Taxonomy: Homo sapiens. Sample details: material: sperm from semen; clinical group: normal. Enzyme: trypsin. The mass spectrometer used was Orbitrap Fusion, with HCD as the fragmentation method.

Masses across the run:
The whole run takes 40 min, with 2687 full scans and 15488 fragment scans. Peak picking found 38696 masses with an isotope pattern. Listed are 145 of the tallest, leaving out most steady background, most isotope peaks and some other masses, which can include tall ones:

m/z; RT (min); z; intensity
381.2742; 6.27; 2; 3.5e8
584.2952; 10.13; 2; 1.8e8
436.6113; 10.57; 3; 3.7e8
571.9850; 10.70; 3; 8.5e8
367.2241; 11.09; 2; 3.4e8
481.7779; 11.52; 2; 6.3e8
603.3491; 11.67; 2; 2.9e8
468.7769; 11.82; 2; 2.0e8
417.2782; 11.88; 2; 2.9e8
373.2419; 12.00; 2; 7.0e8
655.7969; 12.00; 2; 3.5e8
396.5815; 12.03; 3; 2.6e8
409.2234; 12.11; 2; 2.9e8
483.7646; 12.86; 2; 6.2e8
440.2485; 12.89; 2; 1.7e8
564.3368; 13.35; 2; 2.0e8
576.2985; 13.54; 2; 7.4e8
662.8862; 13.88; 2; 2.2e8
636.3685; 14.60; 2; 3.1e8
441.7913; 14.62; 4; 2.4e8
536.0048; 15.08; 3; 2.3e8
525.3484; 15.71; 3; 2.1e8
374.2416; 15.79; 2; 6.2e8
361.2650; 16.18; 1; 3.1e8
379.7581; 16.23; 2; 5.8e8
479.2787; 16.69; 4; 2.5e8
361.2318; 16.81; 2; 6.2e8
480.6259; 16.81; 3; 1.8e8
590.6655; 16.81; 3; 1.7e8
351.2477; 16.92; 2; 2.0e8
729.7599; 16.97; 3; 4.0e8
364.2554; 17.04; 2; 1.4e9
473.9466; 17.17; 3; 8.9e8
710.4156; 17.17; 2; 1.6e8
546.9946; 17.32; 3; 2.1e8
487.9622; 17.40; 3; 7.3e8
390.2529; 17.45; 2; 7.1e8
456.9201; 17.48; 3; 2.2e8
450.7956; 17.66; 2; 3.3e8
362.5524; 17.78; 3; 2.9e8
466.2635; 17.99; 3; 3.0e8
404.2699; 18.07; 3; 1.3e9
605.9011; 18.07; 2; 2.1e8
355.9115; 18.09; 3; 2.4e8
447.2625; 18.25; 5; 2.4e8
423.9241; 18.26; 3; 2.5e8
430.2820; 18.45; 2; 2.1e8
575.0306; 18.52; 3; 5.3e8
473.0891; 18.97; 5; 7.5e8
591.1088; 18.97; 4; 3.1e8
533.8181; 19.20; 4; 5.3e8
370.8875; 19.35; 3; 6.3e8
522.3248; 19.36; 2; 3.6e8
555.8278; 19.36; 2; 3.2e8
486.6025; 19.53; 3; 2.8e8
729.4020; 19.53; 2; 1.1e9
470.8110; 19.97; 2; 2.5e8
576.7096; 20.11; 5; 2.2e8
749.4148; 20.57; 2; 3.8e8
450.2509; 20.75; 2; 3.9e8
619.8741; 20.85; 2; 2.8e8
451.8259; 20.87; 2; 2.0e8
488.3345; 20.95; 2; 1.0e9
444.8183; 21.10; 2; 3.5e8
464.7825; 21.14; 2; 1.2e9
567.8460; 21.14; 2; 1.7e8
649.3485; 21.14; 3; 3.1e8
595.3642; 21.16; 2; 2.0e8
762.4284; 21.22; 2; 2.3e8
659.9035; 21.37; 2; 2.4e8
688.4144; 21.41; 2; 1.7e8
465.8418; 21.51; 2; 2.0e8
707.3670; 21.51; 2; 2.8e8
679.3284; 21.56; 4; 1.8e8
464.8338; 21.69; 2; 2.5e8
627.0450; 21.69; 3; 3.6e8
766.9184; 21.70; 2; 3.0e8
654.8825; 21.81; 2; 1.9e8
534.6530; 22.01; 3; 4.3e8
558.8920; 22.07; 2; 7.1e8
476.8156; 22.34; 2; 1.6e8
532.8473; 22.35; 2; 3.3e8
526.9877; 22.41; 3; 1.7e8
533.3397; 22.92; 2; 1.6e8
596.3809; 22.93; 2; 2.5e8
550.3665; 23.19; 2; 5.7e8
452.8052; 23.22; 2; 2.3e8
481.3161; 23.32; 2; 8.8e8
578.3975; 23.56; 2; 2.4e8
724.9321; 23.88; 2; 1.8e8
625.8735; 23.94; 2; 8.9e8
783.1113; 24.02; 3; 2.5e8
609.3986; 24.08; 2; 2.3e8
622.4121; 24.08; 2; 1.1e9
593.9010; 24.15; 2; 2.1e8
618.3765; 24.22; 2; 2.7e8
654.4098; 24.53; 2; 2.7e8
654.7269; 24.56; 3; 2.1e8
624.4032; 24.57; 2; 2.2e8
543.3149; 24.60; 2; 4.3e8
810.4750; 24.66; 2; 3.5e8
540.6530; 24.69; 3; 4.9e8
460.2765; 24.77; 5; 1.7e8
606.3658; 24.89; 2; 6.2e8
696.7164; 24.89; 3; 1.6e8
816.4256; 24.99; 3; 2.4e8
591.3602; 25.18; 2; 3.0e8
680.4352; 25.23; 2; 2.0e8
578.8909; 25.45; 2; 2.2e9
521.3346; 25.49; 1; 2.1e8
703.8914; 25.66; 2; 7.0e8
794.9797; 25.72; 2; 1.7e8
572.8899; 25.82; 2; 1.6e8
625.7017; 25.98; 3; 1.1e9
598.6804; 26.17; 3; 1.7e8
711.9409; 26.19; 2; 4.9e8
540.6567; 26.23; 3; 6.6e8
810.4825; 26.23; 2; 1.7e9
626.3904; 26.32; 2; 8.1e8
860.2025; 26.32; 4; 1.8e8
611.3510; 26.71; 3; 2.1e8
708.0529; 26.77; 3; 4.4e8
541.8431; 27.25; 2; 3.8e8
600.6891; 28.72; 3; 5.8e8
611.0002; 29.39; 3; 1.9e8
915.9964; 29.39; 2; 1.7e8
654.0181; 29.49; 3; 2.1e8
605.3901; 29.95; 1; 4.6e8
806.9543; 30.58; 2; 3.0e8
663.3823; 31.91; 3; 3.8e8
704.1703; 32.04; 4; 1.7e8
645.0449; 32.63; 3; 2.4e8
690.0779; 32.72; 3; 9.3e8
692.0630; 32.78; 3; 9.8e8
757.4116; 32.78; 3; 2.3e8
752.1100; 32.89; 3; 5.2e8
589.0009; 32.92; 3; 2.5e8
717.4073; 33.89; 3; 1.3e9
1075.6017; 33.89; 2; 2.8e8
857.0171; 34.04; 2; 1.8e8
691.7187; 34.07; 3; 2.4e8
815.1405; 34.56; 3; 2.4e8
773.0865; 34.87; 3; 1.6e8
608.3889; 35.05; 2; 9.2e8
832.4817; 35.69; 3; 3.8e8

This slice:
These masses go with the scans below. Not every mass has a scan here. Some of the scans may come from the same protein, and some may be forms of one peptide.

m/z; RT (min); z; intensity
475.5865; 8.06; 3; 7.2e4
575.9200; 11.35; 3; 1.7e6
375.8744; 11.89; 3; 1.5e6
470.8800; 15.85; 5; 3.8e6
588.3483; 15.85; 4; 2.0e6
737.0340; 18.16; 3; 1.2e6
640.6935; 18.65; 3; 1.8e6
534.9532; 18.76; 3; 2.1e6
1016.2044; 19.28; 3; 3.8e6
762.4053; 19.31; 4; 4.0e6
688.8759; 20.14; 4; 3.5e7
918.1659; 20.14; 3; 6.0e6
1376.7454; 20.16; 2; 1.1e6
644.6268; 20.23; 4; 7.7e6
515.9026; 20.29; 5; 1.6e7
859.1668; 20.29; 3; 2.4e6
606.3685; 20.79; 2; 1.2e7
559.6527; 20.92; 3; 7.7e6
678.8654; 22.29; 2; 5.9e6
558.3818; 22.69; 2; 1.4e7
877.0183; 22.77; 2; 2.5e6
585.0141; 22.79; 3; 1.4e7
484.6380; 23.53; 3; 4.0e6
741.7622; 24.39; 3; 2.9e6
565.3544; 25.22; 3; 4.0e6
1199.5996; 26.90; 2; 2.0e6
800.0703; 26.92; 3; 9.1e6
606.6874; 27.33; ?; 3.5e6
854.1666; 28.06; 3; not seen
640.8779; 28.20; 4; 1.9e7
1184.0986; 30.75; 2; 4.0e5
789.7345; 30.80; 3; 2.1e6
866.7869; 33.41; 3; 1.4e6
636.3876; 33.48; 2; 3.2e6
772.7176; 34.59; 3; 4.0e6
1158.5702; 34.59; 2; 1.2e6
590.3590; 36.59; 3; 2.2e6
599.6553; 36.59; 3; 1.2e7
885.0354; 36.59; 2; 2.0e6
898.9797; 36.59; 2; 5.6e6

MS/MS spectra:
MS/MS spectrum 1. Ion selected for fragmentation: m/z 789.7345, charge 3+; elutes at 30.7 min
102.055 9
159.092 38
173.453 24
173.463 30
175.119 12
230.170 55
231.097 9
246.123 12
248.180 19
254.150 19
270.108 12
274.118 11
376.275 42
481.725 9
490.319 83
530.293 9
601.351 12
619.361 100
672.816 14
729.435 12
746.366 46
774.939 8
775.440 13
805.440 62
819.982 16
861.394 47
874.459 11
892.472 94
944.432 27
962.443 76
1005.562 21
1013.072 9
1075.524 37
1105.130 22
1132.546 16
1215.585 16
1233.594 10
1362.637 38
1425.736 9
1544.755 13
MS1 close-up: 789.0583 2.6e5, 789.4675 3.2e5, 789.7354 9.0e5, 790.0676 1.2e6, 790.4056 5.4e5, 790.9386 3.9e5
Candidates:
- (tmt)-WNTDN(deam)TLGTEISWENK(tmt), probability 99%
Assigned peaks:
102.055 9 immonium E
159.092 38 immonium W
173.453 24 ?
173.463 30 ?
175.119 12 ?
230.170 55 whole tag
231.097 9 int(TE)
246.123 12 int(SW-28)
248.180 19 ?
254.150 19 ?
270.108 12 ?
274.118 11 int(SW)
376.275 42 y1
481.725 9 ?
490.319 83 y2
530.293 9 b2
601.351 12 y3-18
619.361 100 y3
672.816 14 ?
729.435 12 ?
746.366 46 b4
774.939 8 ?
775.440 13 ?
805.440 62 y4
819.982 16 ?
861.394 47 b5
874.459 11 y5-18
892.472 94 y5
944.432 27 b6-18
962.443 76 b6
1005.562 21 y6
1013.072 9 ?
1075.524 37 b7
1105.130 22 ?
1132.546 16 b8
1215.585 16 b9-18
1233.594 10 b9
1362.637 38 b10
1425.736 9 ?
1544.755 13 b12-18

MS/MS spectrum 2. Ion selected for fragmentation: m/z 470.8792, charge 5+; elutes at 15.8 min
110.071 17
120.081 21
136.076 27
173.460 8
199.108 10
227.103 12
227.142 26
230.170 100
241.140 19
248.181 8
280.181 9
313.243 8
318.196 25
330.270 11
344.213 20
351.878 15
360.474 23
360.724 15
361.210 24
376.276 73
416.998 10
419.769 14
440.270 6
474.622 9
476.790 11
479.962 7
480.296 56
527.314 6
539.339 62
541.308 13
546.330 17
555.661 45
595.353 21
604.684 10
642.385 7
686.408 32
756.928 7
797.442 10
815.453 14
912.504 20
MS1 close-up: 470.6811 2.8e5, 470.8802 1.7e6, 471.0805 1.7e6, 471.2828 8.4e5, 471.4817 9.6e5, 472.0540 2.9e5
Candidates:
- (tmt)-NHK(tmt)NEK(tmt)PEFYK(tmt), probability 99%
Assigned peaks:
110.071 17 immonium H
120.081 21 immonium F
136.076 27 immonium Y
173.460 8 ?
199.108 10 int(PE-28)
227.103 12 int(PE)
227.142 26 ?
230.170 100 whole tag
241.140 19 b2^2+
248.181 8 ?
280.181 9 b3^3+
313.243 8 ?
318.196 25 b4^3+
330.270 11 ?
344.213 20 b1
351.878 15 ?
360.474 23 ?
360.724 15 ?
361.210 24 b5^3+
376.276 73 y1
416.998 10 ?
419.769 14 b3^2+
440.270 6 ?
474.622 9 ?
476.790 11 b4^2+
479.962 7 ?
480.296 56 b6^3+
527.314 6 ?
539.339 62 y2
541.308 13 b5^2+
546.330 17 ?
555.661 45 b8^3+
595.353 21 ?
604.684 10 b9^3+
642.385 7 ?
686.408 32 y3
756.928 7 y8^2+
797.442 10 y4-18
815.453 14 y4
912.504 20 y5

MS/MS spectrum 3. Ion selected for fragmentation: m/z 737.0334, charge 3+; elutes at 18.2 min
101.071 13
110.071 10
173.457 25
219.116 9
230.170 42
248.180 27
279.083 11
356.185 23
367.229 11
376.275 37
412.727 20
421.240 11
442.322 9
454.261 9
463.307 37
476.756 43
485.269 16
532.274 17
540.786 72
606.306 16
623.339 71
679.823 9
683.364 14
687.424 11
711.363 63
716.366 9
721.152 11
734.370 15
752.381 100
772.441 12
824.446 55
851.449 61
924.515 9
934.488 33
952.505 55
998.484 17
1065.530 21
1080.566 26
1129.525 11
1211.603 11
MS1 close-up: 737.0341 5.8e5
Candidates:
- (tmt)-HSAGELQQMM(ox)VEC(cam)SK(tmt), probability 99%
Assigned peaks:
101.071 13 immonium Q
110.071 10 immonium H
173.457 25 ?
219.116 9 ?
230.170 42 whole tag
248.180 27 ?
279.083 11 int(MM(ox))
356.185 23 b5^2+
367.229 11 b1
376.275 37 y1
412.727 20 b6^2+
421.240 11 ?
442.322 9 ?
454.261 9 b2
463.307 37 y2
476.756 43 b7^2+
485.269 16 ?
532.274 17 b8-17^2+
540.786 72 b8^2+
606.306 16 b9^2+
623.339 71 y3
679.823 9 b10^2+
683.364 14 a5
687.424 11 ?
711.363 63 b5
716.366 9 ?
721.152 11 ?
734.370 15 y4-18
752.381 100 y4
772.441 12 ?
824.446 55 b6
851.449 61 y5
924.515 9 a7
934.488 33 b7-18
952.505 55 b7
998.484 17 y6
1065.530 21 y7-64
1080.566 26 b8
1129.525 11 y7
1211.603 11 b9

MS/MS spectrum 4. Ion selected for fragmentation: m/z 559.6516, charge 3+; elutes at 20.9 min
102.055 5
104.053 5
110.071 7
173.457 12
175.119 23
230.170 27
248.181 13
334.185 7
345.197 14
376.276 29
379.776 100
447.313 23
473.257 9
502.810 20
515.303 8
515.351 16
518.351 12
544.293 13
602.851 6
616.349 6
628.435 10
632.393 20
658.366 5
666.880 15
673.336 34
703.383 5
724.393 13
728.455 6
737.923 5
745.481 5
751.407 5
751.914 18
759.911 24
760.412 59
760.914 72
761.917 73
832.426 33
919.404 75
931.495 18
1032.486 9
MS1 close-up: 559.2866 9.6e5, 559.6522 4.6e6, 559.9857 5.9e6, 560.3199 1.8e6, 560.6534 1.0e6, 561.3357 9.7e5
Candidates:
- (tmt)-DQAEMDLIK(tmt)R, probability 99%
Assigned peaks:
102.055 5 immonium E
104.053 5 immonium M
110.071 7 ?
173.457 12 ?
175.119 23 y1
230.170 27 whole tag
248.181 13 ?
334.185 7 ?
345.197 14 b1
376.276 29 ?
379.776 100 y4^2+
447.313 23 ?
473.257 9 b2
502.810 20 y6^2+
515.303 8 ?
515.351 16 y2-17
518.351 12 ?
544.293 13 b3
602.851 6 y8^2+
616.349 6 ?
628.435 10 y3-17
632.393 20 ?
658.366 5 y9-17^2+
666.880 15 y9^2+
673.336 34 b4
703.383 5 ?
724.393 13 ?
728.455 6 ?
737.923 5 ?
745.481 5 ?
751.407 5 ?
751.914 18 b9^2+
759.911 24 ?
760.412 59 ?
760.914 72 ?
761.917 73 ?
832.426 33 ?
919.404 75 b6
931.495 18 ?
1032.486 9 b7

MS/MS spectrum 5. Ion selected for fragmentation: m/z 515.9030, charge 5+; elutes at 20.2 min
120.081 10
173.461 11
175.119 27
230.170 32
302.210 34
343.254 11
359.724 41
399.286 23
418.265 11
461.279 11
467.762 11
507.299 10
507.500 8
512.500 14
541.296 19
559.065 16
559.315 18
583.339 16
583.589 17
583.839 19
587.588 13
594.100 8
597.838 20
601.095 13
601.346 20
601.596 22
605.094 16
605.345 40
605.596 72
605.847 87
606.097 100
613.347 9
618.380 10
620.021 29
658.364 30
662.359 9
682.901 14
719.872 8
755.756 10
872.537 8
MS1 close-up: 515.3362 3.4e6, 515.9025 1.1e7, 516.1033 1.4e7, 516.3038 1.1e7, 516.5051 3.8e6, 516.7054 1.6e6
Candidates:
- (tmt)-LPK(tmt)PSRDELFTDDK(tmt)AR, probability 99%
Assigned peaks:
120.081 10 immonium F
173.461 11 ?
175.119 27 y1
230.170 32 whole tag
302.210 34 y3^2+
343.254 11 b1
359.724 41 y4^2+
399.286 23 b3^2+
418.265 11 b7^3+
461.279 11 b8^3+
467.762 11 y6^2+
507.299 10 ?
507.500 8 ?
512.500 14 prec-17^5+
541.296 19 y7^2+
559.065 16 ?
559.315 18 ?
583.339 16 ?
583.589 17 ?
583.839 19 ?
587.588 13 ?
594.100 8 ?
597.838 20 y8^2+
601.095 13 ?
601.346 20 ?
601.596 22 ?
605.094 16 ?
605.345 40 ?
605.596 72 ?
605.847 87 ?
606.097 100 ?
613.347 9 ?
618.380 10 b7-17^2+
620.021 29 b12^3+
658.364 30 b13^3+
662.359 9 y9^2+
682.901 14 b8-17^2+
719.872 8 y10^2+
755.756 10 ?
872.537 8 ?

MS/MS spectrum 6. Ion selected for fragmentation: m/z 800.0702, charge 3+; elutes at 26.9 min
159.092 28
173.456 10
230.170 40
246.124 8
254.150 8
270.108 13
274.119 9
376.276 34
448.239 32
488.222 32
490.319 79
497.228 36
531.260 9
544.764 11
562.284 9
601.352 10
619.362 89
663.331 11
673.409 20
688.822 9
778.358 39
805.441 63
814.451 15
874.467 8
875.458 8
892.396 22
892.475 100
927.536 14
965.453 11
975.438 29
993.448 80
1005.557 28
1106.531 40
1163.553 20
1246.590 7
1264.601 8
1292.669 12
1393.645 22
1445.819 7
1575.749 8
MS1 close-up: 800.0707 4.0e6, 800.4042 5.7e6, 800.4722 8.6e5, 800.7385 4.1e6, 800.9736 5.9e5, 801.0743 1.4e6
Against scan 1, this peptide measures about 31.01 Da heavier. Shared peaks include scan 1's y1, y2, y3, y4, y5 and y6. Shifted by that mass: scan 1's b5 to 892.40, b6 to 993.45, b7 to 1106.53, b8 to 1163.55, b9 to 1264.60.
Candidates:
- (tmt)-W(diox)NTDNTLGTEISWENK(tmt), probability 90%
Assigned peaks:
159.092 28 immonium W
173.456 10 ?
230.170 40 whole tag
246.124 8 int(SW-28)
254.150 8 ?
270.108 13 ?
274.119 9 int(SW)
376.276 34 y1
448.239 32 b1
488.222 32 ?
490.319 79 y2
497.228 36 ?
531.260 9 ?
544.764 11 ?
562.284 9 b2
601.352 10 y3-18
619.362 89 y3
663.331 11 b3
673.409 20 ?
688.822 9 ?
778.358 39 b4
805.441 63 y4
814.451 15 ?
874.467 8 y5-18
875.458 8 ?
892.396 22 b5
892.475 100 y5
927.536 14 ?
965.453 11 a6
975.438 29 b6-18
993.448 80 b6
1005.557 28 y6
1106.531 40 b7
1163.553 20 b8
1246.590 7 b9-18
1264.601 8 b9
1292.669 12 y9
1393.645 22 b10
1445.819 7 ?
1575.749 8 b12-18

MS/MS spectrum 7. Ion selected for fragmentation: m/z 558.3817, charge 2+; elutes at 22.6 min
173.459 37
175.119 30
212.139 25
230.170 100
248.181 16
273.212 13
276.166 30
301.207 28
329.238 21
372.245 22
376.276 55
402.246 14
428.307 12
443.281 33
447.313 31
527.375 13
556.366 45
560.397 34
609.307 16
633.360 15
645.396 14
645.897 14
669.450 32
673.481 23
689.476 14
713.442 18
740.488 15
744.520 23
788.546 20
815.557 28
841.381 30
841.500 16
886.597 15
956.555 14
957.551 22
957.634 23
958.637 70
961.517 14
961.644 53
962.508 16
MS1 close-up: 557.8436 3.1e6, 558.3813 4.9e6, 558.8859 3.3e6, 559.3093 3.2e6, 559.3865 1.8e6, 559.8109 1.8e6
Candidates:
- (tmt)-AAALLAK(tmt), probability 95%
Assigned peaks:
173.459 37 ?
175.119 30 ?
212.139 25 ?
230.170 100 whole tag
248.181 16 ?
273.212 13 a1
276.166 30 ?
301.207 28 b1
329.238 21 ?
372.245 22 b2
376.276 55 y1
402.246 14 ?
428.307 12 ?
443.281 33 b3
447.313 31 y2
527.375 13 ?
556.366 45 b4
560.397 34 y3
609.307 16 ?
633.360 15 ?
645.396 14 ?
645.897 14 ?
669.450 32 b5
673.481 23 y4
689.476 14 ?
713.442 18 ?
740.488 15 b6
744.520 23 y5
788.546 20 ?
815.557 28 y6
841.381 30 ?
841.500 16 ?
886.597 15 ?
956.555 14 ?
957.551 22 ?
957.634 23 ?
958.637 70 ?
961.517 14 ?
961.644 53 ?
962.508 16 ?

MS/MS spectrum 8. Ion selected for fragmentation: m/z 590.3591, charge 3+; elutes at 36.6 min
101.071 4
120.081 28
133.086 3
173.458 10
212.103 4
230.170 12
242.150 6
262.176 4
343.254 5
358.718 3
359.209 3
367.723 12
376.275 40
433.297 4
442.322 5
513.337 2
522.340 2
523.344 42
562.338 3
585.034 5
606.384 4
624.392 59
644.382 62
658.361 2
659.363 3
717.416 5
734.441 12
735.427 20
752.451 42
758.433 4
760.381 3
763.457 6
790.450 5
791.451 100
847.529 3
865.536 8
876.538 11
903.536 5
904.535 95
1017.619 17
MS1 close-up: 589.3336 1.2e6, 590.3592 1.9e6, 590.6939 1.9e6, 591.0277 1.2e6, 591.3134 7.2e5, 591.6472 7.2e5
Candidates:
- (tmt)-LVSDFLIQTFK(tmt), probability 99%
Assigned peaks:
101.071 4 immonium Q
120.081 28 immonium F
133.086 3 ?
173.458 10 ?
212.103 4 ?
230.170 12 whole tag
242.150 6 int(IQ)
262.176 4 y2^2+
343.254 5 b1
358.718 3 ?
359.209 3 ?
367.723 12 y4-18^2+
376.275 40 y1
433.297 4 ?
442.322 5 b2
513.337 2 ?
522.340 2 ?
523.344 42 y2
562.338 3 ?
585.034 5 ?
606.384 4 y3-18
624.392 59 y3
644.382 62 b4
658.361 2 ?
659.363 3 ?
717.416 5 ?
734.441 12 y4-18
735.427 20 y4-17
752.451 42 y4
758.433 4 ?
760.381 3 ?
763.457 6 a5
790.450 5 ?
791.451 100 b5
847.529 3 y5-18
865.536 8 y5
876.538 11 a6
903.536 5 ?
904.535 95 b6
1017.619 17 b7

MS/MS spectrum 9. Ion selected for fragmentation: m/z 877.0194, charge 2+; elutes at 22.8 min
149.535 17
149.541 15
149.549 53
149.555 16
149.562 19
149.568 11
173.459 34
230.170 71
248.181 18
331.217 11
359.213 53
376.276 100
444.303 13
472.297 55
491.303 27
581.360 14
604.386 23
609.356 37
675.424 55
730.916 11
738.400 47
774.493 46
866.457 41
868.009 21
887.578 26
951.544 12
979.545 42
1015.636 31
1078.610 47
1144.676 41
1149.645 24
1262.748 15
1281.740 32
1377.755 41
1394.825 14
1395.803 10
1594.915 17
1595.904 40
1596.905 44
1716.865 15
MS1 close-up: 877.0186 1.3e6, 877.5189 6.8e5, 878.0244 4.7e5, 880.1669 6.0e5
Candidates:
- (tmt)-ELHEQLVALDK(tmt), probability 99%
Assigned peaks:
149.535 17 ?
149.541 15 ?
149.549 53 ?
149.555 16 ?
149.562 19 ?
149.568 11 ?
173.459 34 ?
230.170 71 whole tag
248.181 18 ?
331.217 11 a1
359.213 53 b1
376.276 100 y1
444.303 13 a2
472.297 55 b2
491.303 27 y2
581.360 14 a3
604.386 23 y3
609.356 37 b3
675.424 55 y4
730.916 11 ?
738.400 47 b4
774.493 46 y5
866.457 41 b5
868.009 21 prec-18^2+
887.578 26 y6
951.544 12 a6
979.545 42 b6
1015.636 31 y7
1078.610 47 b7
1144.676 41 y8
1149.645 24 b8
1262.748 15 ?
1281.740 32 y9
1377.755 41 b10
1394.825 14 y10
1395.803 10 ?
1594.915 17 ?
1595.904 40 ?
1596.905 44 ?
1716.865 15 ?

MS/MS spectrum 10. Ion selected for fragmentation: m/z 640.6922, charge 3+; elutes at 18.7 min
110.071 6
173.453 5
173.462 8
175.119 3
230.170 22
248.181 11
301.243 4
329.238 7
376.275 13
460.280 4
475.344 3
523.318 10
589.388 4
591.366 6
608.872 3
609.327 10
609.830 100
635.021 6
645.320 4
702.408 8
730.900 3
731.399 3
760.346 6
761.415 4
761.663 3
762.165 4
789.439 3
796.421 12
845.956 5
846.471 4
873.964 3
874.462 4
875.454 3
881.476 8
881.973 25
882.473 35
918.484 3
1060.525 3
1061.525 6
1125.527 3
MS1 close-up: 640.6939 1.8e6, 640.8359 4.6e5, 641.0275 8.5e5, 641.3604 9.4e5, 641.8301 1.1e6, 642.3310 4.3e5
Candidates:
- (tmt)-VMLESEREQNVK(tmt), probability 99%
Assigned peaks:
110.071 6 ?
173.453 5 ?
173.462 8 ?
175.119 3 ?
230.170 22 whole tag
248.181 11 ?
301.243 4 a1
329.238 7 b1
376.275 13 y1
460.280 4 b2
475.344 3 y2
523.318 10 ?
589.388 4 y3
591.366 6 ?
608.872 3 ?
609.327 10 ?
609.830 100 ?
635.021 6 prec-17^3+
645.320 4 ?
702.408 8 b4
730.900 3 y10^2+
731.399 3 y10^2+ M+1
760.346 6 ?
761.415 4 ?
761.663 3 ?
762.165 4 ?
789.439 3 b5
796.421 12 y11^2+
845.956 5 ?
846.471 4 ?
873.964 3 ?
874.462 4 ?
875.454 3 ?
881.476 8 ?
881.973 25 ?
882.473 35 ?
918.484 3 b6
1060.525 3 ?
1061.525 6 ?
1125.527 3 ?

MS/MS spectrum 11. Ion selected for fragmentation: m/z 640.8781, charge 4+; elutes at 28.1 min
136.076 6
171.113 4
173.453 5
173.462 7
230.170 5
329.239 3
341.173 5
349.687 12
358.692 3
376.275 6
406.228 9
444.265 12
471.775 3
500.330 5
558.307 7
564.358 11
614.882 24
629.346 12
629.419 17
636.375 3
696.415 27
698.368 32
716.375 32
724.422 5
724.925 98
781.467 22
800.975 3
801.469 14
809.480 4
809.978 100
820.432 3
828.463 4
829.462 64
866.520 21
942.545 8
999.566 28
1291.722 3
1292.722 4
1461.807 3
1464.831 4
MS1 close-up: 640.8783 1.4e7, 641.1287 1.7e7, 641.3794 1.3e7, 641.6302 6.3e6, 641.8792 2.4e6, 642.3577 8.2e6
Candidates:
- (tmt)-VN(deam)NASLIGLGYTQTLRPGVK(tmt), probability 95%
Assigned peaks:
136.076 6 immonium Y
171.113 4 int(IG)
173.453 5 ?
173.462 7 ?
230.170 5 whole tag
329.239 3 b1
341.173 5 ?
349.687 12 ?
358.692 3 ?
376.275 6 y1
406.228 9 ?
444.265 12 b2
471.775 3 ?
500.330 5 y7^2+
558.307 7 b3
564.358 11 y8^2+
614.882 24 y9^2+
629.346 12 b4
629.419 17 y4
636.375 3 prec-18^4+
696.415 27 y10^2+
698.368 32 b5-18
716.375 32 b5
724.422 5 ?
724.925 98 y11^2+
781.467 22 y12^2+
800.975 3 y13-18^2+
801.469 14 y13-17^2+
809.480 4 ?
809.978 100 y13^2+
820.432 3 ?
828.463 4 ?
829.462 64 b6
866.520 21 y14^2+
942.545 8 b7
999.566 28 b8
1291.722 3 ?
1292.722 4 ?
1461.807 3 ?
1464.831 4 ?

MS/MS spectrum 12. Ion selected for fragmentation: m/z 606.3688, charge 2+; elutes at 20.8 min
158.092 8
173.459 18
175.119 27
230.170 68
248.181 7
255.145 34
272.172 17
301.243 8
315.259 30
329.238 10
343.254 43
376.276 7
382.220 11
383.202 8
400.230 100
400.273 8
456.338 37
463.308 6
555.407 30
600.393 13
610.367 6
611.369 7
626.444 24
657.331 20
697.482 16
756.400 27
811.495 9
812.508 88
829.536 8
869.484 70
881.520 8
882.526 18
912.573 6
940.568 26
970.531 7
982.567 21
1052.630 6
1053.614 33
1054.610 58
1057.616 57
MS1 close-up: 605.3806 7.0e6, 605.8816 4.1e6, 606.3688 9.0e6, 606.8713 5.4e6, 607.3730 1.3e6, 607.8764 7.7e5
Candidates:
- (tmt)-ILVAADQPR, probability 99%
Assigned peaks:
158.092 8 y1-17
173.459 18 ?
175.119 27 y1
230.170 68 whole tag
248.181 7 ?
255.145 34 y2-17
272.172 17 y2
301.243 8 ?
315.259 30 a1
329.238 10 ?
343.254 43 b1
376.276 7 ?
382.220 11 y3-18
383.202 8 y3-17
400.230 100 y3
400.273 8 ?
456.338 37 b2
463.308 6 ?
555.407 30 b3
600.393 13 ?
610.367 6 ?
611.369 7 ?
626.444 24 b4
657.331 20 y6
697.482 16 b5
756.400 27 y7
811.495 9 ?
812.508 88 b6
829.536 8 ?
869.484 70 y8
881.520 8 ?
882.526 18 ?
912.573 6 a7
940.568 26 b7
970.531 7 ?
982.567 21 ?
1052.630 6 ?
1053.614 33 ?
1054.610 58 ?
1057.616 57 ?

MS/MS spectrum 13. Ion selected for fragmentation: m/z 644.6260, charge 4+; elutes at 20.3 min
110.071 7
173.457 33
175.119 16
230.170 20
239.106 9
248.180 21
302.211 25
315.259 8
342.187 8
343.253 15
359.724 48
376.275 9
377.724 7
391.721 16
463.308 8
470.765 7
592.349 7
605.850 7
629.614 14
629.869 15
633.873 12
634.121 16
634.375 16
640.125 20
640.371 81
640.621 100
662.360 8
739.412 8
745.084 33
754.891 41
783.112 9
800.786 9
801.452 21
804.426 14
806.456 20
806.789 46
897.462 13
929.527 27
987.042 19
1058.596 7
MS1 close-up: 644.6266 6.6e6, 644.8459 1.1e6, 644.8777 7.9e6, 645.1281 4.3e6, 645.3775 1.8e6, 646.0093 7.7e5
The same neutral mass as scan 5, in a different charge state and at about the same time. The peaks in common include that scan's b1, y1, y3^2+, y4^2+ and y9^2+.
Candidates:
- (tmt)-LPK(tmt)PSRDELFTDDK(tmt)AR, probability 90%
Assigned peaks:
110.071 7 ?
173.457 33 ?
175.119 16 y1
230.170 20 whole tag
239.106 9 ?
248.180 21 ?
302.211 25 y3^2+
315.259 8 a1
342.187 8 ?
343.253 15 b1
359.724 48 y4^2+
376.275 9 ?
377.724 7 ?
391.721 16 ?
463.308 8 ?
470.765 7 ?
592.349 7 ?
605.850 7 ?
629.614 14 ?
629.869 15 ?
633.873 12 ?
634.121 16 ?
634.375 16 ?
640.125 20 prec-18^4+
640.371 81 prec-17^4+
640.621 100 prec-17^4+ M+1
662.360 8 y9^2+
739.412 8 ?
745.084 33 y15^3+
754.891 41 ?
783.112 9 ?
800.786 9 ?
801.452 21 ?
804.426 14 ?
806.456 20 ?
806.789 46 ?
897.462 13 ?
929.527 27 b12^2+
987.042 19 b13^2+
1058.596 7 ?

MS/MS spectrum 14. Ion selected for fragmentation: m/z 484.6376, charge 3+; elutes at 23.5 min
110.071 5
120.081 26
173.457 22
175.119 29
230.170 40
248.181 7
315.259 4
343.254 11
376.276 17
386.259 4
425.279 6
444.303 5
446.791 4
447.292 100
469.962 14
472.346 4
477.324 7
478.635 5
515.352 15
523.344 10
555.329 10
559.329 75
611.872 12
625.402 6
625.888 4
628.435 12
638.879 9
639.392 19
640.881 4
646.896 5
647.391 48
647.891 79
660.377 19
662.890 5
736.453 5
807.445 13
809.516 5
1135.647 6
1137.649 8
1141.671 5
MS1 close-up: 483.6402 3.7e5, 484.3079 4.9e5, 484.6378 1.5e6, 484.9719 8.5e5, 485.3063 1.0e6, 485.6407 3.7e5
Candidates:
- (tmt)-LTDTFLK(tmt)R, probability 99%
Assigned peaks:
110.071 5 ?
120.081 26 immonium F
173.457 22 ?
175.119 29 y1
230.170 40 whole tag
248.181 7 ?
315.259 4 a1
343.254 11 b1
376.276 17 ?
386.259 4 ?
425.279 6 ?
444.303 5 b2
446.791 4 ?
447.292 100 y5^2+
469.962 14 ?
472.346 4 ?
477.324 7 ?
478.635 5 prec-18^3+
515.352 15 y2-17
523.344 10 ?
555.329 10 y7^2+
559.329 75 b3
611.872 12 ?
625.402 6 ?
625.888 4 ?
628.435 12 y3-17
638.879 9 ?
639.392 19 b7^2+
640.881 4 ?
646.896 5 ?
647.391 48 ?
647.891 79 ?
660.377 19 b4
662.890 5 ?
736.453 5 ?
807.445 13 b5
809.516 5 ?
1135.647 6 ?
1137.649 8 ?
1141.671 5 ?

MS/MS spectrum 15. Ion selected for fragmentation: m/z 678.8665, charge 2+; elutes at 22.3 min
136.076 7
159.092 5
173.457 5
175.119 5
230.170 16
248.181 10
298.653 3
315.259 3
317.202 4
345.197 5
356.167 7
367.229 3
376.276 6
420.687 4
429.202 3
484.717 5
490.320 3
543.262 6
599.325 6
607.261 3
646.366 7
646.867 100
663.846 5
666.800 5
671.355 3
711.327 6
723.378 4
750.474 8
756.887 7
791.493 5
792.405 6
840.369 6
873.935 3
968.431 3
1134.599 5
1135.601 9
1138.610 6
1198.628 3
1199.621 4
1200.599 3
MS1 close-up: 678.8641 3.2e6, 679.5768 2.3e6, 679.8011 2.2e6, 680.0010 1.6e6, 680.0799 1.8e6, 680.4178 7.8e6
Candidates:
- (tmt)-DM(ox)DFLNK(tmt), probability 90%
Assigned peaks:
136.076 7 ?
159.092 5 ?
173.457 5 ?
175.119 5 ?
230.170 16 whole tag
248.181 10 ?
298.653 3 ?
315.259 3 ?
317.202 4 a1
345.197 5 b1
356.167 7 ?
367.229 3 y4-17^2+
376.276 6 y1
420.687 4 ?
429.202 3 ?
484.717 5 ?
490.320 3 y2
543.262 6 b3-64
599.325 6 ?
607.261 3 b3
646.366 7 ?
646.867 100 prec-64^2+
663.846 5 ?
666.800 5 ?
671.355 3 ?
711.327 6 ?
723.378 4 ?
750.474 8 y4
756.887 7 ?
791.493 5 ?
792.405 6 ?
840.369 6 ?
873.935 3 ?
968.431 3 ?
1134.599 5 ?
1135.601 9 ?
1138.610 6 ?
1198.628 3 ?
1199.621 4 ?
1200.599 3 ?

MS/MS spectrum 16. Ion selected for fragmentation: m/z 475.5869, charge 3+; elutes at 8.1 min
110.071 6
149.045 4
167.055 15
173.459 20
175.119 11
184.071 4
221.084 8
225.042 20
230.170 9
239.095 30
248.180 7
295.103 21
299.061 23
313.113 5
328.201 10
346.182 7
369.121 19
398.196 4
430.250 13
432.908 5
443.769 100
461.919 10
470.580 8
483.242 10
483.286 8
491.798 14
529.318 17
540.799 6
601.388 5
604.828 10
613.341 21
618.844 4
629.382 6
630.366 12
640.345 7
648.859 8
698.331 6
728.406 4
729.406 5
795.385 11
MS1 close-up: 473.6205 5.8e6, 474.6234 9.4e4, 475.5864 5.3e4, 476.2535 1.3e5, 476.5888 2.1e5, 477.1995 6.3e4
Candidates:
- (tmt)-AEVTPSQHGNR, probability 99%
Assigned peaks:
110.071 6 immonium H
149.045 4 ?
167.055 15 ?
173.459 20 ?
175.119 11 y1
184.071 4 ?
221.084 8 ?
225.042 20 ?
230.170 9 whole tag
239.095 30 ?
248.180 7 ?
295.103 21 ?
299.061 23 ?
313.113 5 ?
328.201 10 ?
346.182 7 y3
369.121 19 ?
398.196 4 y7^2+
430.250 13 b2
432.908 5 ?
443.769 100 ?
461.919 10 ?
470.580 8 ?
483.242 10 y4
483.286 8 ?
491.798 14 ?
529.318 17 b3
540.799 6 ?
601.388 5 ?
604.828 10 ?
613.341 21 ?
618.844 4 ?
629.382 6 ?
630.366 12 b4
640.345 7 ?
648.859 8 ?
698.331 6 y6
728.406 4 ?
729.406 5 ?
795.385 11 y7

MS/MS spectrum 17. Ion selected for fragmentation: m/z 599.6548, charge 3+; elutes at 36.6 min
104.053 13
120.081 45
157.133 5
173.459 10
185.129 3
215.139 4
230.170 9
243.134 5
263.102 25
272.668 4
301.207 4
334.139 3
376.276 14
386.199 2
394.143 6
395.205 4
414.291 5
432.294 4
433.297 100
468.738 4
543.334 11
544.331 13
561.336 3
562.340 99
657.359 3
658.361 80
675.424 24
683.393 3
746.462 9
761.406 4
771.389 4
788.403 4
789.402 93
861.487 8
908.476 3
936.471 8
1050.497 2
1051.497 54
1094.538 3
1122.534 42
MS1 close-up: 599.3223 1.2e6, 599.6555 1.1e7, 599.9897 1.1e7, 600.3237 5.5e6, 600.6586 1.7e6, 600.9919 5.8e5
Candidates:
- (tmt)-ALEDMFDALEGK(tmt), probability 99%
Assigned peaks:
104.053 13 immonium M
120.081 45 immonium F
157.133 5 int(AL-28)
173.459 10 ?
185.129 3 int(AL)
215.139 4 int(LE-28)
230.170 9 whole tag
243.134 5 int(LE)
263.102 25 int(FD)
272.668 4 y3-18^2+
301.207 4 b1
334.139 3 int(FDA)
376.276 14 y1
386.199 2 ?
394.143 6 int(DMF)
395.205 4 ?
414.291 5 b2
432.294 4 ?
433.297 100 y2
468.738 4 ?
543.334 11 b3
544.331 13 y3-18
561.336 3 ?
562.340 99 y3
657.359 3 ?
658.361 80 b4
675.424 24 y4
683.393 3 ?
746.462 9 y5
761.406 4 a5
771.389 4 b5-18
788.403 4 ?
789.402 93 b5
861.487 8 y6
908.476 3 a6
936.471 8 b6
1050.497 2 ?
1051.497 54 b7
1094.538 3 a8
1122.534 42 b8

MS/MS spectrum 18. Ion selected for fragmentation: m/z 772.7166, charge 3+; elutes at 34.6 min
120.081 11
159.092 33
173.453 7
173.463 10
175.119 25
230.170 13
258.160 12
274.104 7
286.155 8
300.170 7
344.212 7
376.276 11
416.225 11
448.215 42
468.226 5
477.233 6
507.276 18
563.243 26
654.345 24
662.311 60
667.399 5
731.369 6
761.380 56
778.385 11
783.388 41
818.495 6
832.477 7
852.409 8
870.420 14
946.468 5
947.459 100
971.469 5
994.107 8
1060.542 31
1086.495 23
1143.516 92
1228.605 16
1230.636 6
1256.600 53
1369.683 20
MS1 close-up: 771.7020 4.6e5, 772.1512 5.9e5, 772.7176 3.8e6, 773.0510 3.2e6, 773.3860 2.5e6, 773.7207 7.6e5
Candidates:
- (tmt)-NYFESTDGLIWVVDSADR, probability 99%
Assigned peaks:
120.081 11 immonium F
159.092 33 immonium W
173.453 7 ?
173.463 10 ?
175.119 25 y1
230.170 13 whole tag
258.160 12 int(WV-28)
274.104 7 int(TDG)
286.155 8 int(WV)
300.170 7 int(IW)
344.212 7 b1
376.276 11 ?
416.225 11 ?
448.215 42 y4
468.226 5 ?
477.233 6 ?
507.276 18 b2
563.243 26 y5
654.345 24 b3
662.311 60 y6
667.399 5 ?
731.369 6 ?
761.380 56 y7
778.385 11 ?
783.388 41 b4
818.495 6 ?
832.477 7 ?
852.409 8 b5-18
870.420 14 b5
946.468 5 ?
947.459 100 y8
971.469 5 b6
994.107 8 ?
1060.542 31 y9
1086.495 23 b7
1143.516 92 b8
1228.605 16 a9
1230.636 6 ?
1256.600 53 b9
1369.683 20 b10

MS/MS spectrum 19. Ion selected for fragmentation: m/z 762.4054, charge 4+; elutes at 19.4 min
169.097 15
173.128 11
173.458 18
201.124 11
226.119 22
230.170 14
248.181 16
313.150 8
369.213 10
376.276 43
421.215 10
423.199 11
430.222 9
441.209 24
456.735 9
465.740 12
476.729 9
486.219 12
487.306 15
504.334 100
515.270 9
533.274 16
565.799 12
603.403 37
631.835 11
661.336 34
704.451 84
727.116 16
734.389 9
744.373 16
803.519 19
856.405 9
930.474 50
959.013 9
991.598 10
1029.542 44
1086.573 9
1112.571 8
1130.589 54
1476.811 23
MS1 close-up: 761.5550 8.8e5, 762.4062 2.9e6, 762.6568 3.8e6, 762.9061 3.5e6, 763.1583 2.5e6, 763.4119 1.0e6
Candidates:
- (tmt)-DSTQTPAVTPQSQPATTDSTVTVQK(tmt), probability 99%
Assigned peaks:
169.097 15 int(PA)
173.128 11 int(VT-28)
173.458 18 ?
201.124 11 int(VT)
226.119 22 int(PQ)
230.170 14 whole tag
248.181 16 ?
313.150 8 int(PQS)
369.213 10 int(TPAV)
376.276 43 y1
421.215 10 ?
423.199 11 ?
430.222 9 ?
441.209 24 int(PQSQ)
456.735 9 ?
465.740 12 ?
476.729 9 ?
486.219 12 int(PATTD)
487.306 15 y2-17
504.334 100 y2
515.270 9 b3-18
533.274 16 b3
565.799 12 ?
603.403 37 y3
631.835 11 ?
661.336 34 b4
704.451 84 y4
727.116 16 ?
734.389 9 ?
744.373 16 b5-18
803.519 19 y5
856.405 9 ?
930.474 50 b7
959.013 9 y16^2+
991.598 10 y7
1029.542 44 b8
1086.573 9 ?
1112.571 8 b9-18
1130.589 54 b9
1476.811 23 y12

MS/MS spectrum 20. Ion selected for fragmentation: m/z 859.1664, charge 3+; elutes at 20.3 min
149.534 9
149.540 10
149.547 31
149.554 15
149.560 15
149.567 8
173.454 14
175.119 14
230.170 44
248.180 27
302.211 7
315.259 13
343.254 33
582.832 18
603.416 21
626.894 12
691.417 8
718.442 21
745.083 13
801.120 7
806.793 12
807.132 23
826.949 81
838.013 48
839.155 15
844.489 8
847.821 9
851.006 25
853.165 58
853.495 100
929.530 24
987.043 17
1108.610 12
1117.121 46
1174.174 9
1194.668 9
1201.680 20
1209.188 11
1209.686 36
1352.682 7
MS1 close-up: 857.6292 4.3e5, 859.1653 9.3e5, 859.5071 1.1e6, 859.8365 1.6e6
The same neutral mass as scan 5, in a different charge state and at about the same time. The peaks in common include scan 5's b1, y1 and y3^2+.
Candidates:
- (tmt)-LPK(tmt)PSRDELFTDDK(tmt)AR, probability 90%
Assigned peaks:
149.534 9 ?
149.540 10 ?
149.547 31 ?
149.554 15 ?
149.560 15 ?
149.567 8 ?
173.454 14 ?
175.119 14 y1
230.170 44 whole tag
248.180 27 ?
302.211 7 y3^2+
315.259 13 a1
343.254 33 b1
582.832 18 ?
603.416 21 y3
626.894 12 b7^2+
691.417 8 b8^2+
718.442 21 y4
745.083 13 y15^3+
801.120 7 ?
806.793 12 ?
807.132 23 ?
826.949 81 ?
838.013 48 ?
839.155 15 ?
844.489 8 ?
847.821 9 ?
851.006 25 ?
853.165 58 prec-18^3+
853.495 100 prec-17^3+
929.530 24 b12^2+
987.043 17 b13^2+
1108.610 12 y15-17^2+
1117.121 46 y15^2+
1174.174 9 ?
1194.668 9 y8
1201.680 20 ?
1209.188 11 ?
1209.686 36 ?
1352.682 7 ?

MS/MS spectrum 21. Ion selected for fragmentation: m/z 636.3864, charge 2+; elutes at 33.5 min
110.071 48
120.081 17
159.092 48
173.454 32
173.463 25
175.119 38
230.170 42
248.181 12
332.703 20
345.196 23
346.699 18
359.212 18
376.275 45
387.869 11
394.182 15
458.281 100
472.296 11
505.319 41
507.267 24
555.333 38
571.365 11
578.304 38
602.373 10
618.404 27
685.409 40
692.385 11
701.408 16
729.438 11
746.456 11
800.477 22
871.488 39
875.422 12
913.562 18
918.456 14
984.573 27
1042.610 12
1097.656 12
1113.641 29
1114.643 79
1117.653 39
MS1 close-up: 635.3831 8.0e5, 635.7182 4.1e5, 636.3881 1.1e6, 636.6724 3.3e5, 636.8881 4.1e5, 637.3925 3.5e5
Candidates:
- (tmt)-ELVNWLIR, probability 99%
Assigned peaks:
110.071 48 ?
120.081 17 ?
159.092 48 immonium W
173.454 32 ?
173.463 25 ?
175.119 38 y1
230.170 42 whole tag
248.181 12 ?
332.703 20 ?
345.196 23 ?
346.699 18 ?
359.212 18 b1
376.275 45 ?
387.869 11 ?
394.182 15 ?
458.281 100 ?
472.296 11 b2
505.319 41 ?
507.267 24 ?
555.333 38 ?
571.365 11 b3
578.304 38 ?
602.373 10 ?
618.404 27 ?
685.409 40 b4
692.385 11 ?
701.408 16 y5
729.438 11 ?
746.456 11 ?
800.477 22 y6
871.488 39 b5
875.422 12 ?
913.562 18 y7
918.456 14 ?
984.573 27 b6
1042.610 12 ?
1097.656 12 b7
1113.641 29 ?
1114.643 79 ?
1117.653 39 ?

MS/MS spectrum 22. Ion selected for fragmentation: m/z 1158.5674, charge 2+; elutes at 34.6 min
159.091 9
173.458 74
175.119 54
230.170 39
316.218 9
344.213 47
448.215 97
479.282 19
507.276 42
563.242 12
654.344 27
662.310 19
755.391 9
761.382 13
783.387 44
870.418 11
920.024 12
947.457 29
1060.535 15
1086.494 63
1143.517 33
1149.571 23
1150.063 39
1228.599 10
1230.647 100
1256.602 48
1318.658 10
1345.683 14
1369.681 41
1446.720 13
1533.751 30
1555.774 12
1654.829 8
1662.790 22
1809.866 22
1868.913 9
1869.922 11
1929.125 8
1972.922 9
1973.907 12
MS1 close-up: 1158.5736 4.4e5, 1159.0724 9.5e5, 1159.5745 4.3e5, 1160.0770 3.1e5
The same neutral mass as scan 18, at another charge and at about the same time. The peaks in common include scan 18's b10, y1, y4, y5, y6, y7, y8 and y9.
Candidates:
- (tmt)-NYFESTDGLIWVVDSADR, probability 99%
Assigned peaks:
159.091 9 immonium W
173.458 74 ?
175.119 54 y1
230.170 39 whole tag
316.218 9 a1
344.213 47 b1
448.215 97 y4
479.282 19 a2
507.276 42 b2
563.242 12 y5
654.344 27 b3
662.310 19 y6
755.391 9 a4
761.382 13 y7
783.387 44 b4
870.418 11 b5
920.024 12 ?
947.457 29 y8
1060.535 15 y9
1086.494 63 b7
1143.517 33 b8
1149.571 23 prec-18^2+
1150.063 39 prec-17^2+
1228.599 10 a9
1230.647 100 y11
1256.602 48 b9
1318.658 10 ?
1345.683 14 y12
1369.681 41 b10
1446.720 13 y13
1533.751 30 y14
1555.774 12 b11
1654.829 8 b12
1662.790 22 y15
1809.866 22 y16
1868.913 9 b14
1869.922 11 b14 M+1
1929.125 8 ?
1972.922 9 y17
1973.907 12 ?

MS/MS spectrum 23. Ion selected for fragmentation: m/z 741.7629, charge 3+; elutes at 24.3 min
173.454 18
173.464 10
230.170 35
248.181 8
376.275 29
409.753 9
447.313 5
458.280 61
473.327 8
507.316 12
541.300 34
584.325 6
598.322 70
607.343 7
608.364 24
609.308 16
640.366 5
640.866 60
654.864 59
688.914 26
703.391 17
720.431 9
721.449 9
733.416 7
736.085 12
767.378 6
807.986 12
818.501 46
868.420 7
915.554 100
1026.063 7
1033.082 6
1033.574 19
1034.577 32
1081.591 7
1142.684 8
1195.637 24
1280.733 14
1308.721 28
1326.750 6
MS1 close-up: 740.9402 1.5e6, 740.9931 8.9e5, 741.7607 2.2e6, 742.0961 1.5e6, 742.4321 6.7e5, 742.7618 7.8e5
Candidates:
- (tmt)-TYDK(tmt)DNIPPLTMK(tmt), probability 99%
Assigned peaks:
173.454 18 ?
173.464 10 ?
230.170 35 whole tag
248.181 8 ?
376.275 29 y1
409.753 9 y5^2+
447.313 5 ?
458.280 61 y6^2+
473.327 8 ?
507.316 12 y2
541.300 34 b5^2+
584.325 6 ?
598.322 70 b6^2+
607.343 7 ?
608.364 24 y3
609.308 16 b3
640.366 5 ?
640.866 60 ?
654.864 59 b7^2+
688.914 26 ?
703.391 17 b8^2+
720.431 9 ?
721.449 9 y4
733.416 7 ?
736.085 12 prec-17^3+
767.378 6 ?
807.986 12 y10^2+
818.501 46 y5
868.420 7 ?
915.554 100 y6
1026.063 7 ?
1033.082 6 ?
1033.574 19 ?
1034.577 32 ?
1081.591 7 b5
1142.684 8 y8
1195.637 24 b6
1280.733 14 a7
1308.721 28 b7
1326.750 6 ?

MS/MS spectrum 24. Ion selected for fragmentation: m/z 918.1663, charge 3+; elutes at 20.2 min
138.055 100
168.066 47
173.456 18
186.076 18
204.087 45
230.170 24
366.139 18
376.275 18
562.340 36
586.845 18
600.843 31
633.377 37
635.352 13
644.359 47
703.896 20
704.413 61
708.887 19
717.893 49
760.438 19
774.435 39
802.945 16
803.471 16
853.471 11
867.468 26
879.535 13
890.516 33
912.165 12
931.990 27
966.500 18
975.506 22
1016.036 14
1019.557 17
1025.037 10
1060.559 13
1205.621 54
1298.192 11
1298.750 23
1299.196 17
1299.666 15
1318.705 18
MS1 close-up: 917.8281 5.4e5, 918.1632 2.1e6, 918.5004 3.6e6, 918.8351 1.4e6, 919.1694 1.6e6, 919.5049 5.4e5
Candidates:
- (tmt)-EK(tmt)YPSHSFIGEESVAAGEK(tmt), probability 95%
Assigned peaks:
138.055 100 ?
168.066 47 ?
173.456 18 ?
186.076 18 ?
204.087 45 ?
230.170 24 whole tag
366.139 18 ?
376.275 18 y1
562.340 36 y3
586.845 18 ?
600.843 31 b6^2+
633.377 37 y4
635.352 13 b7-18^2+
644.359 47 b7^2+
703.896 20 ?
704.413 61 y5
708.887 19 b8-18^2+
717.893 49 b8^2+
760.438 19 ?
774.435 39 b9^2+
802.945 16 b10^2+
803.471 16 ?
853.471 11 ?
867.468 26 b11^2+
879.535 13 b3
890.516 33 y7
912.165 12 prec-18^3+
931.990 27 b12^2+
966.500 18 b13-18^2+
975.506 22 b13^2+
1016.036 14 b14-18^2+
1019.557 17 y8
1025.037 10 b14^2+
1060.559 13 b15^2+
1205.621 54 y10
1298.192 11 ?
1298.750 23 ?
1299.196 17 ?
1299.666 15 ?
1318.705 18 y11

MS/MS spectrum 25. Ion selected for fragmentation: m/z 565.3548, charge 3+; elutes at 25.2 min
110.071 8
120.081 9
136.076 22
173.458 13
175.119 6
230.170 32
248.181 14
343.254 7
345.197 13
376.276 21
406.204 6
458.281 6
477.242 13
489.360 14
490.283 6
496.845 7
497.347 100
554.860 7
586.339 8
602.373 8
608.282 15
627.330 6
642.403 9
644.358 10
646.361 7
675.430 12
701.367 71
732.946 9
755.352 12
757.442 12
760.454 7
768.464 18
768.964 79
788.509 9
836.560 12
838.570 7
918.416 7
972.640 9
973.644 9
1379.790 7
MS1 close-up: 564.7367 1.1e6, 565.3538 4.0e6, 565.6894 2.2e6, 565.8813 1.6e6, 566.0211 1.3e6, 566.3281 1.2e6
Candidates: no confident match

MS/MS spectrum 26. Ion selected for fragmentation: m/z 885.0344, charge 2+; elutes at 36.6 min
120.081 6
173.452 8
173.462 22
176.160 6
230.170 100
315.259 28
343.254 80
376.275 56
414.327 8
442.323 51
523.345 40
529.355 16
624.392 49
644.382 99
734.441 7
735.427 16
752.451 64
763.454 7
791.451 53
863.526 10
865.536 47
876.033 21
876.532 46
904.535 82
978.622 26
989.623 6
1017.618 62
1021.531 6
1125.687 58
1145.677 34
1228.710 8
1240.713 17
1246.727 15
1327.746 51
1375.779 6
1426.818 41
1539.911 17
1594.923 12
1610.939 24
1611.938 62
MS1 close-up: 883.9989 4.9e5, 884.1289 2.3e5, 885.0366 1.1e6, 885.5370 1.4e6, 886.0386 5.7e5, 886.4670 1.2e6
Same neutral mass as scan 8, at another charge and at about the same time. The peaks in common include that scan's b5, b6, b7, y1, y2, y3, y4 and y5.
Candidates:
- (tmt)-LVSDFLIQTFK(tmt), probability 99%
Assigned peaks:
120.081 6 immonium F
173.452 8 ?
173.462 22 ?
176.160 6 ?
230.170 100 whole tag
315.259 28 a1
343.254 80 b1
376.275 56 y1
414.327 8 a2
442.323 51 b2
523.345 40 y2
529.355 16 b3
624.392 49 y3
644.382 99 b4
734.441 7 y4-18
735.427 16 y4-17
752.451 64 y4
763.454 7 a5
791.451 53 b5
863.526 10 ?
865.536 47 y5
876.033 21 prec-18^2+
876.532 46 ?
904.535 82 b6
978.622 26 y6
989.623 6 a7
1017.618 62 b7
1021.531 6 ?
1125.687 58 y7
1145.677 34 b8
1228.710 8 b9-18
1240.713 17 y8
1246.727 15 b9
1327.746 51 y9
1375.779 6 b10-18
1426.818 41 y10
1539.911 17 ?
1594.923 12 ?
1610.939 24 ?
1611.938 62 ?

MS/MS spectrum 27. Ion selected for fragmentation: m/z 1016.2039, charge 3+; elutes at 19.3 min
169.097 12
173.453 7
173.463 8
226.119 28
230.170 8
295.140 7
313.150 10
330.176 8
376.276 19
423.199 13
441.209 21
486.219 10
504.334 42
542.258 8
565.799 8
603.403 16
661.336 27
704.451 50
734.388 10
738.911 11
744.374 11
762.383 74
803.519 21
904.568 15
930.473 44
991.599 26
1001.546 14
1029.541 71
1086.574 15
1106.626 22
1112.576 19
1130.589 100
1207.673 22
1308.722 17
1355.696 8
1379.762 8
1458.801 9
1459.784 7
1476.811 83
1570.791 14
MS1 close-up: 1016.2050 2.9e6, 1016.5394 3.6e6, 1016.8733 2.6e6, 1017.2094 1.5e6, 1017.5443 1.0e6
The same neutral mass as scan 19, in a different charge state and at about the same time. Shared peaks include that scan's b9, y1, y2, y3, y4, y5, y7 and y12.
Candidates:
- (tmt)-DSTQTPAVTPQSQPATTDSTVTVQK(tmt), probability 99%
Assigned peaks:
169.097 12 int(PA)
173.453 7 ?
173.463 8 ?
226.119 28 int(PQ)
230.170 8 whole tag
295.140 7 int(PQS-18)
313.150 10 int(PQS)
330.176 8 ?
376.276 19 y1
423.199 13 ?
441.209 21 int(PQSQ)
486.219 10 int(PATTD)
504.334 42 y2
542.258 8 ?
565.799 8 ?
603.403 16 y3
661.336 27 b4
704.451 50 y4
734.388 10 a5
738.911 11 y12^2+
744.374 11 b5-18
762.383 74 b5
803.519 21 y5
904.568 15 y6
930.473 44 b7
991.599 26 y7
1001.546 14 a8
1029.541 71 b8
1086.574 15 ?
1106.626 22 y8
1112.576 19 b9-18
1130.589 100 b9
1207.673 22 y9
1308.722 17 y10
1355.696 8 b11
1379.762 8 y11
1458.801 9 y12-18
1459.784 7 y12-17
1476.811 83 y12
1570.791 14 b13

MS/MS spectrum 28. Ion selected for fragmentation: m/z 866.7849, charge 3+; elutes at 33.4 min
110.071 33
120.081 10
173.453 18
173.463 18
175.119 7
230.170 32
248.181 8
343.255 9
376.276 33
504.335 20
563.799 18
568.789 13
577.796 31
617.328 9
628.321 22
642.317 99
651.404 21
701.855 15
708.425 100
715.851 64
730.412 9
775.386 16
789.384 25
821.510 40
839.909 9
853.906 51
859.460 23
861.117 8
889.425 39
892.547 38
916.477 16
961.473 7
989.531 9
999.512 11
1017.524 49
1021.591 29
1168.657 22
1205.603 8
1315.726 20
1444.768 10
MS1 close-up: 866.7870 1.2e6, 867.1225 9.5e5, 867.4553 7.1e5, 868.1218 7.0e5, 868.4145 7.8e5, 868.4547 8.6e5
Candidates:
- (tmt)-INC(cam)LEGTHEFFEAIGFQK(tmt), probability 99%
Assigned peaks:
110.071 33 immonium H
120.081 10 immonium F
173.453 18 ?
173.463 18 ?
175.119 7 ?
230.170 32 whole tag
248.181 8 ?
343.255 9 b1
376.276 33 y1
504.335 20 y2
563.799 18 ?
568.789 13 b8-18^2+
577.796 31 b8^2+
617.328 9 b3
628.321 22 ?
642.317 99 b9^2+
651.404 21 y3
701.855 15 ?
708.425 100 y4
715.851 64 b10^2+
730.412 9 b4
775.386 16 ?
789.384 25 b11^2+
821.510 40 y5
839.909 9 ?
853.906 51 b12^2+
859.460 23 b5
861.117 8 prec-17^3+
889.425 39 b13^2+
892.547 38 y6
916.477 16 b6
961.473 7 ?
989.531 9 a7
999.512 11 b7-18
1017.524 49 b7
1021.591 29 y7
1168.657 22 y8
1205.603 8 ?
1315.726 20 y9
1444.768 10 y10

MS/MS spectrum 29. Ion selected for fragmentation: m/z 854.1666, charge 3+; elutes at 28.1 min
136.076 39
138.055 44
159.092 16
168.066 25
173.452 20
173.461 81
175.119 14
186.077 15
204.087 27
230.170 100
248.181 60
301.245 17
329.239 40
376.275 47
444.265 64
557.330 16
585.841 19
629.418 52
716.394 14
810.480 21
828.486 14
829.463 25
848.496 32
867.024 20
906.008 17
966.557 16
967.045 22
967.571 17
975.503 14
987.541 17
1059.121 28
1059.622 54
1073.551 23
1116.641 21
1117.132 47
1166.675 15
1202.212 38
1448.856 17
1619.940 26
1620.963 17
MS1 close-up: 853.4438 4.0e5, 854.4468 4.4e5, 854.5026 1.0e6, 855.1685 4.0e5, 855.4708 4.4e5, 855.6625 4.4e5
Candidates:
- (tmt)-VNNASLIGLGYTQ(deam)TLRPGVK(tmt), probability 35%
- (tmt)-VN(deam)NASLIGLGYTQTLRPGVK(tmt), probability 15%
Assigned peaks (first sequence):
136.076 39 immonium Y
138.055 44 ?
159.092 16 ?
168.066 25 ?
173.452 20 ?
173.461 81 ?
175.119 14 ?
186.077 15 ?
204.087 27 ?
230.170 100 whole tag
248.181 60 ?
301.245 17 a1
329.239 40 b1
376.275 47 y1
444.265 64 ?
557.330 16 b3
585.841 19 ?
629.418 52 y4
716.394 14 ?
810.480 21 y13^2+
828.486 14 b6
829.463 25 ?
848.496 32 prec-17^3+
867.024 20 y14^2+
906.008 17 ?
966.557 16 b16^2+
967.045 22 ?
967.571 17 ?
975.503 14 ?
987.541 17 ?
1059.121 28 ?
1059.622 54 y18^2+
1073.551 23 ?
1116.641 21 y19^2+
1117.132 47 ?
1166.675 15 ?
1202.212 38 ?
1448.856 17 ?
1619.940 26 y13
1620.963 17 ?

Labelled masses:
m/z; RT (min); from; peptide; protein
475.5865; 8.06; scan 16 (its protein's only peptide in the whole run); (tmt)-AEVTPSQHGNR; KEAP1 (rests on one peptide)
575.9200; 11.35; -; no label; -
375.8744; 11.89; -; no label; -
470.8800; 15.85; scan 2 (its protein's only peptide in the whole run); (tmt)-NHK(tmt)NEK(tmt)PEFYK(tmt); CCDC81 (rests on one peptide)
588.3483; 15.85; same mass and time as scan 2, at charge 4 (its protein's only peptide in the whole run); (tmt)-NHK(tmt)NEK(tmt)PEFYK(tmt); CCDC81 (rests on one peptide)
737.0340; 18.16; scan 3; (tmt)-HSAGELQQMM(ox)VEC(cam)SK(tmt); CPT2
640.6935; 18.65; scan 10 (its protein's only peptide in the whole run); (tmt)-VMLESEREQNVK(tmt); MIA3 (rests on one peptide)
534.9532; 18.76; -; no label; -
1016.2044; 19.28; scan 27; (tmt)-DSTQTPAVTPQSQPATTDSTVTVQK(tmt); CPT2
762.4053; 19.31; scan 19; (tmt)-DSTQTPAVTPQSQPATTDSTVTVQK(tmt); CPT2
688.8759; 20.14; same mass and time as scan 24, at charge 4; (tmt)-EK(tmt)YPSHSFIGEESVAAGEK(tmt); IMPA1
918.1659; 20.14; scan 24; (tmt)-EK(tmt)YPSHSFIGEESVAAGEK(tmt); IMPA1
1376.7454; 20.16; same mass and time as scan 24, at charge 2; (tmt)-EK(tmt)YPSHSFIGEESVAAGEK(tmt); IMPA1
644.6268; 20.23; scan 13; (tmt)-LPK(tmt)PSRDELFTDDK(tmt)AR; CPT2
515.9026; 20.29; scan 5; (tmt)-LPK(tmt)PSRDELFTDDK(tmt)AR; CPT2
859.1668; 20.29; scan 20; (tmt)-LPK(tmt)PSRDELFTDDK(tmt)AR; CPT2
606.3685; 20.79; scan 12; (tmt)-ILVAADQPR; DNAH3
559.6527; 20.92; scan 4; (tmt)-DQAEMDLIK(tmt)R; DNAH3
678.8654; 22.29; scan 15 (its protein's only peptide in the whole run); (tmt)-DM(ox)DFLNK(tmt); PIP4K2C (rests on one peptide)
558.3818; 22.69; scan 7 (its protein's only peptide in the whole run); (tmt)-AAALLAK(tmt); UBXN4 (or a close relative) (rests on one peptide)
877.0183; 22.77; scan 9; (tmt)-ELHEQLVALDK(tmt); CPT2
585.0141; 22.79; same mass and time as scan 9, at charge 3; (tmt)-ELHEQLVALDK(tmt); CPT2
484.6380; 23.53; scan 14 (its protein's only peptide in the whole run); (tmt)-LTDTFLK(tmt)R; TRAPPC13 (rests on one peptide)
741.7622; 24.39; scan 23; (tmt)-TYDK(tmt)DNIPPLTMK(tmt); DNAH3
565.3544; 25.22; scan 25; no label; -
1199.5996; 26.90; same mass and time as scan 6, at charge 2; (tmt)-W(diox)NTDNTLGTEISWENK(tmt); VDAC3
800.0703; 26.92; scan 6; (tmt)-W(diox)NTDNTLGTEISWENK(tmt); VDAC3
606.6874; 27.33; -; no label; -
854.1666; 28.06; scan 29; (tmt)-VNNASLIGLGYTQ(deam)TLRPGVK(tmt) (only a guess); VDAC3, if the peptide is right
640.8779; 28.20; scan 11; (tmt)-VN(deam)NASLIGLGYTQTLRPGVK(tmt); VDAC3
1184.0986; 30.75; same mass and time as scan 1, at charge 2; (tmt)-WNTDN(deam)TLGTEISWENK(tmt); VDAC3
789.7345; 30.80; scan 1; (tmt)-WNTDN(deam)TLGTEISWENK(tmt); VDAC3
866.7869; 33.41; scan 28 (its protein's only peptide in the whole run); (tmt)-INC(cam)LEGTHEFFEAIGFQK(tmt); UBXN6 (rests on one peptide)
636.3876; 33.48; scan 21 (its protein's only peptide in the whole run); (tmt)-ELVNWLIR; PIKFYVE (rests on one peptide)
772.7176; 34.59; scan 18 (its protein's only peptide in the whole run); (tmt)-NYFESTDGLIWVVDSADR; ARL2 (rests on one peptide)
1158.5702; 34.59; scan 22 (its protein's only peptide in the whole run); (tmt)-NYFESTDGLIWVVDSADR; ARL2 (rests on one peptide)
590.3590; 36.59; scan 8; (tmt)-LVSDFLIQTFK(tmt); DNAH3
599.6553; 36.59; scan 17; (tmt)-ALEDMFDALEGK(tmt); CPT2
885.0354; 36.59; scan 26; (tmt)-LVSDFLIQTFK(tmt); DNAH3
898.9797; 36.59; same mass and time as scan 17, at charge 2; (tmt)-ALEDMFDALEGK(tmt); CPT2

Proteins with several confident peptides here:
- Scans 1, 6 and 11: 2 peptides of Non-selective voltage-gated ion channel VDAC3 (VDAC3, Q9Y277). These scans cover residues 75-90 and 237-256 of its 283 residues. Scan 29 may belong here too.
- Scans 3, 5, 9, 13, 17, 19, 20 and 27: 5 peptides of Carnitine O-palmitoyltransferase 2, mitochondrial (CPT2, P23786). These scans cover residues 94-104, 226-241, 390-414, 523-537 and 643-654 of its 658 residues.
- Scans 4, 8, 12, 23 and 26: 4 peptides of Dynein axonemal heavy chain 3 (DNAH3, Q8TD57). These scans cover residues 584-594, 780-789, 1133-1141 and 2845-2857 of its 4116 residues.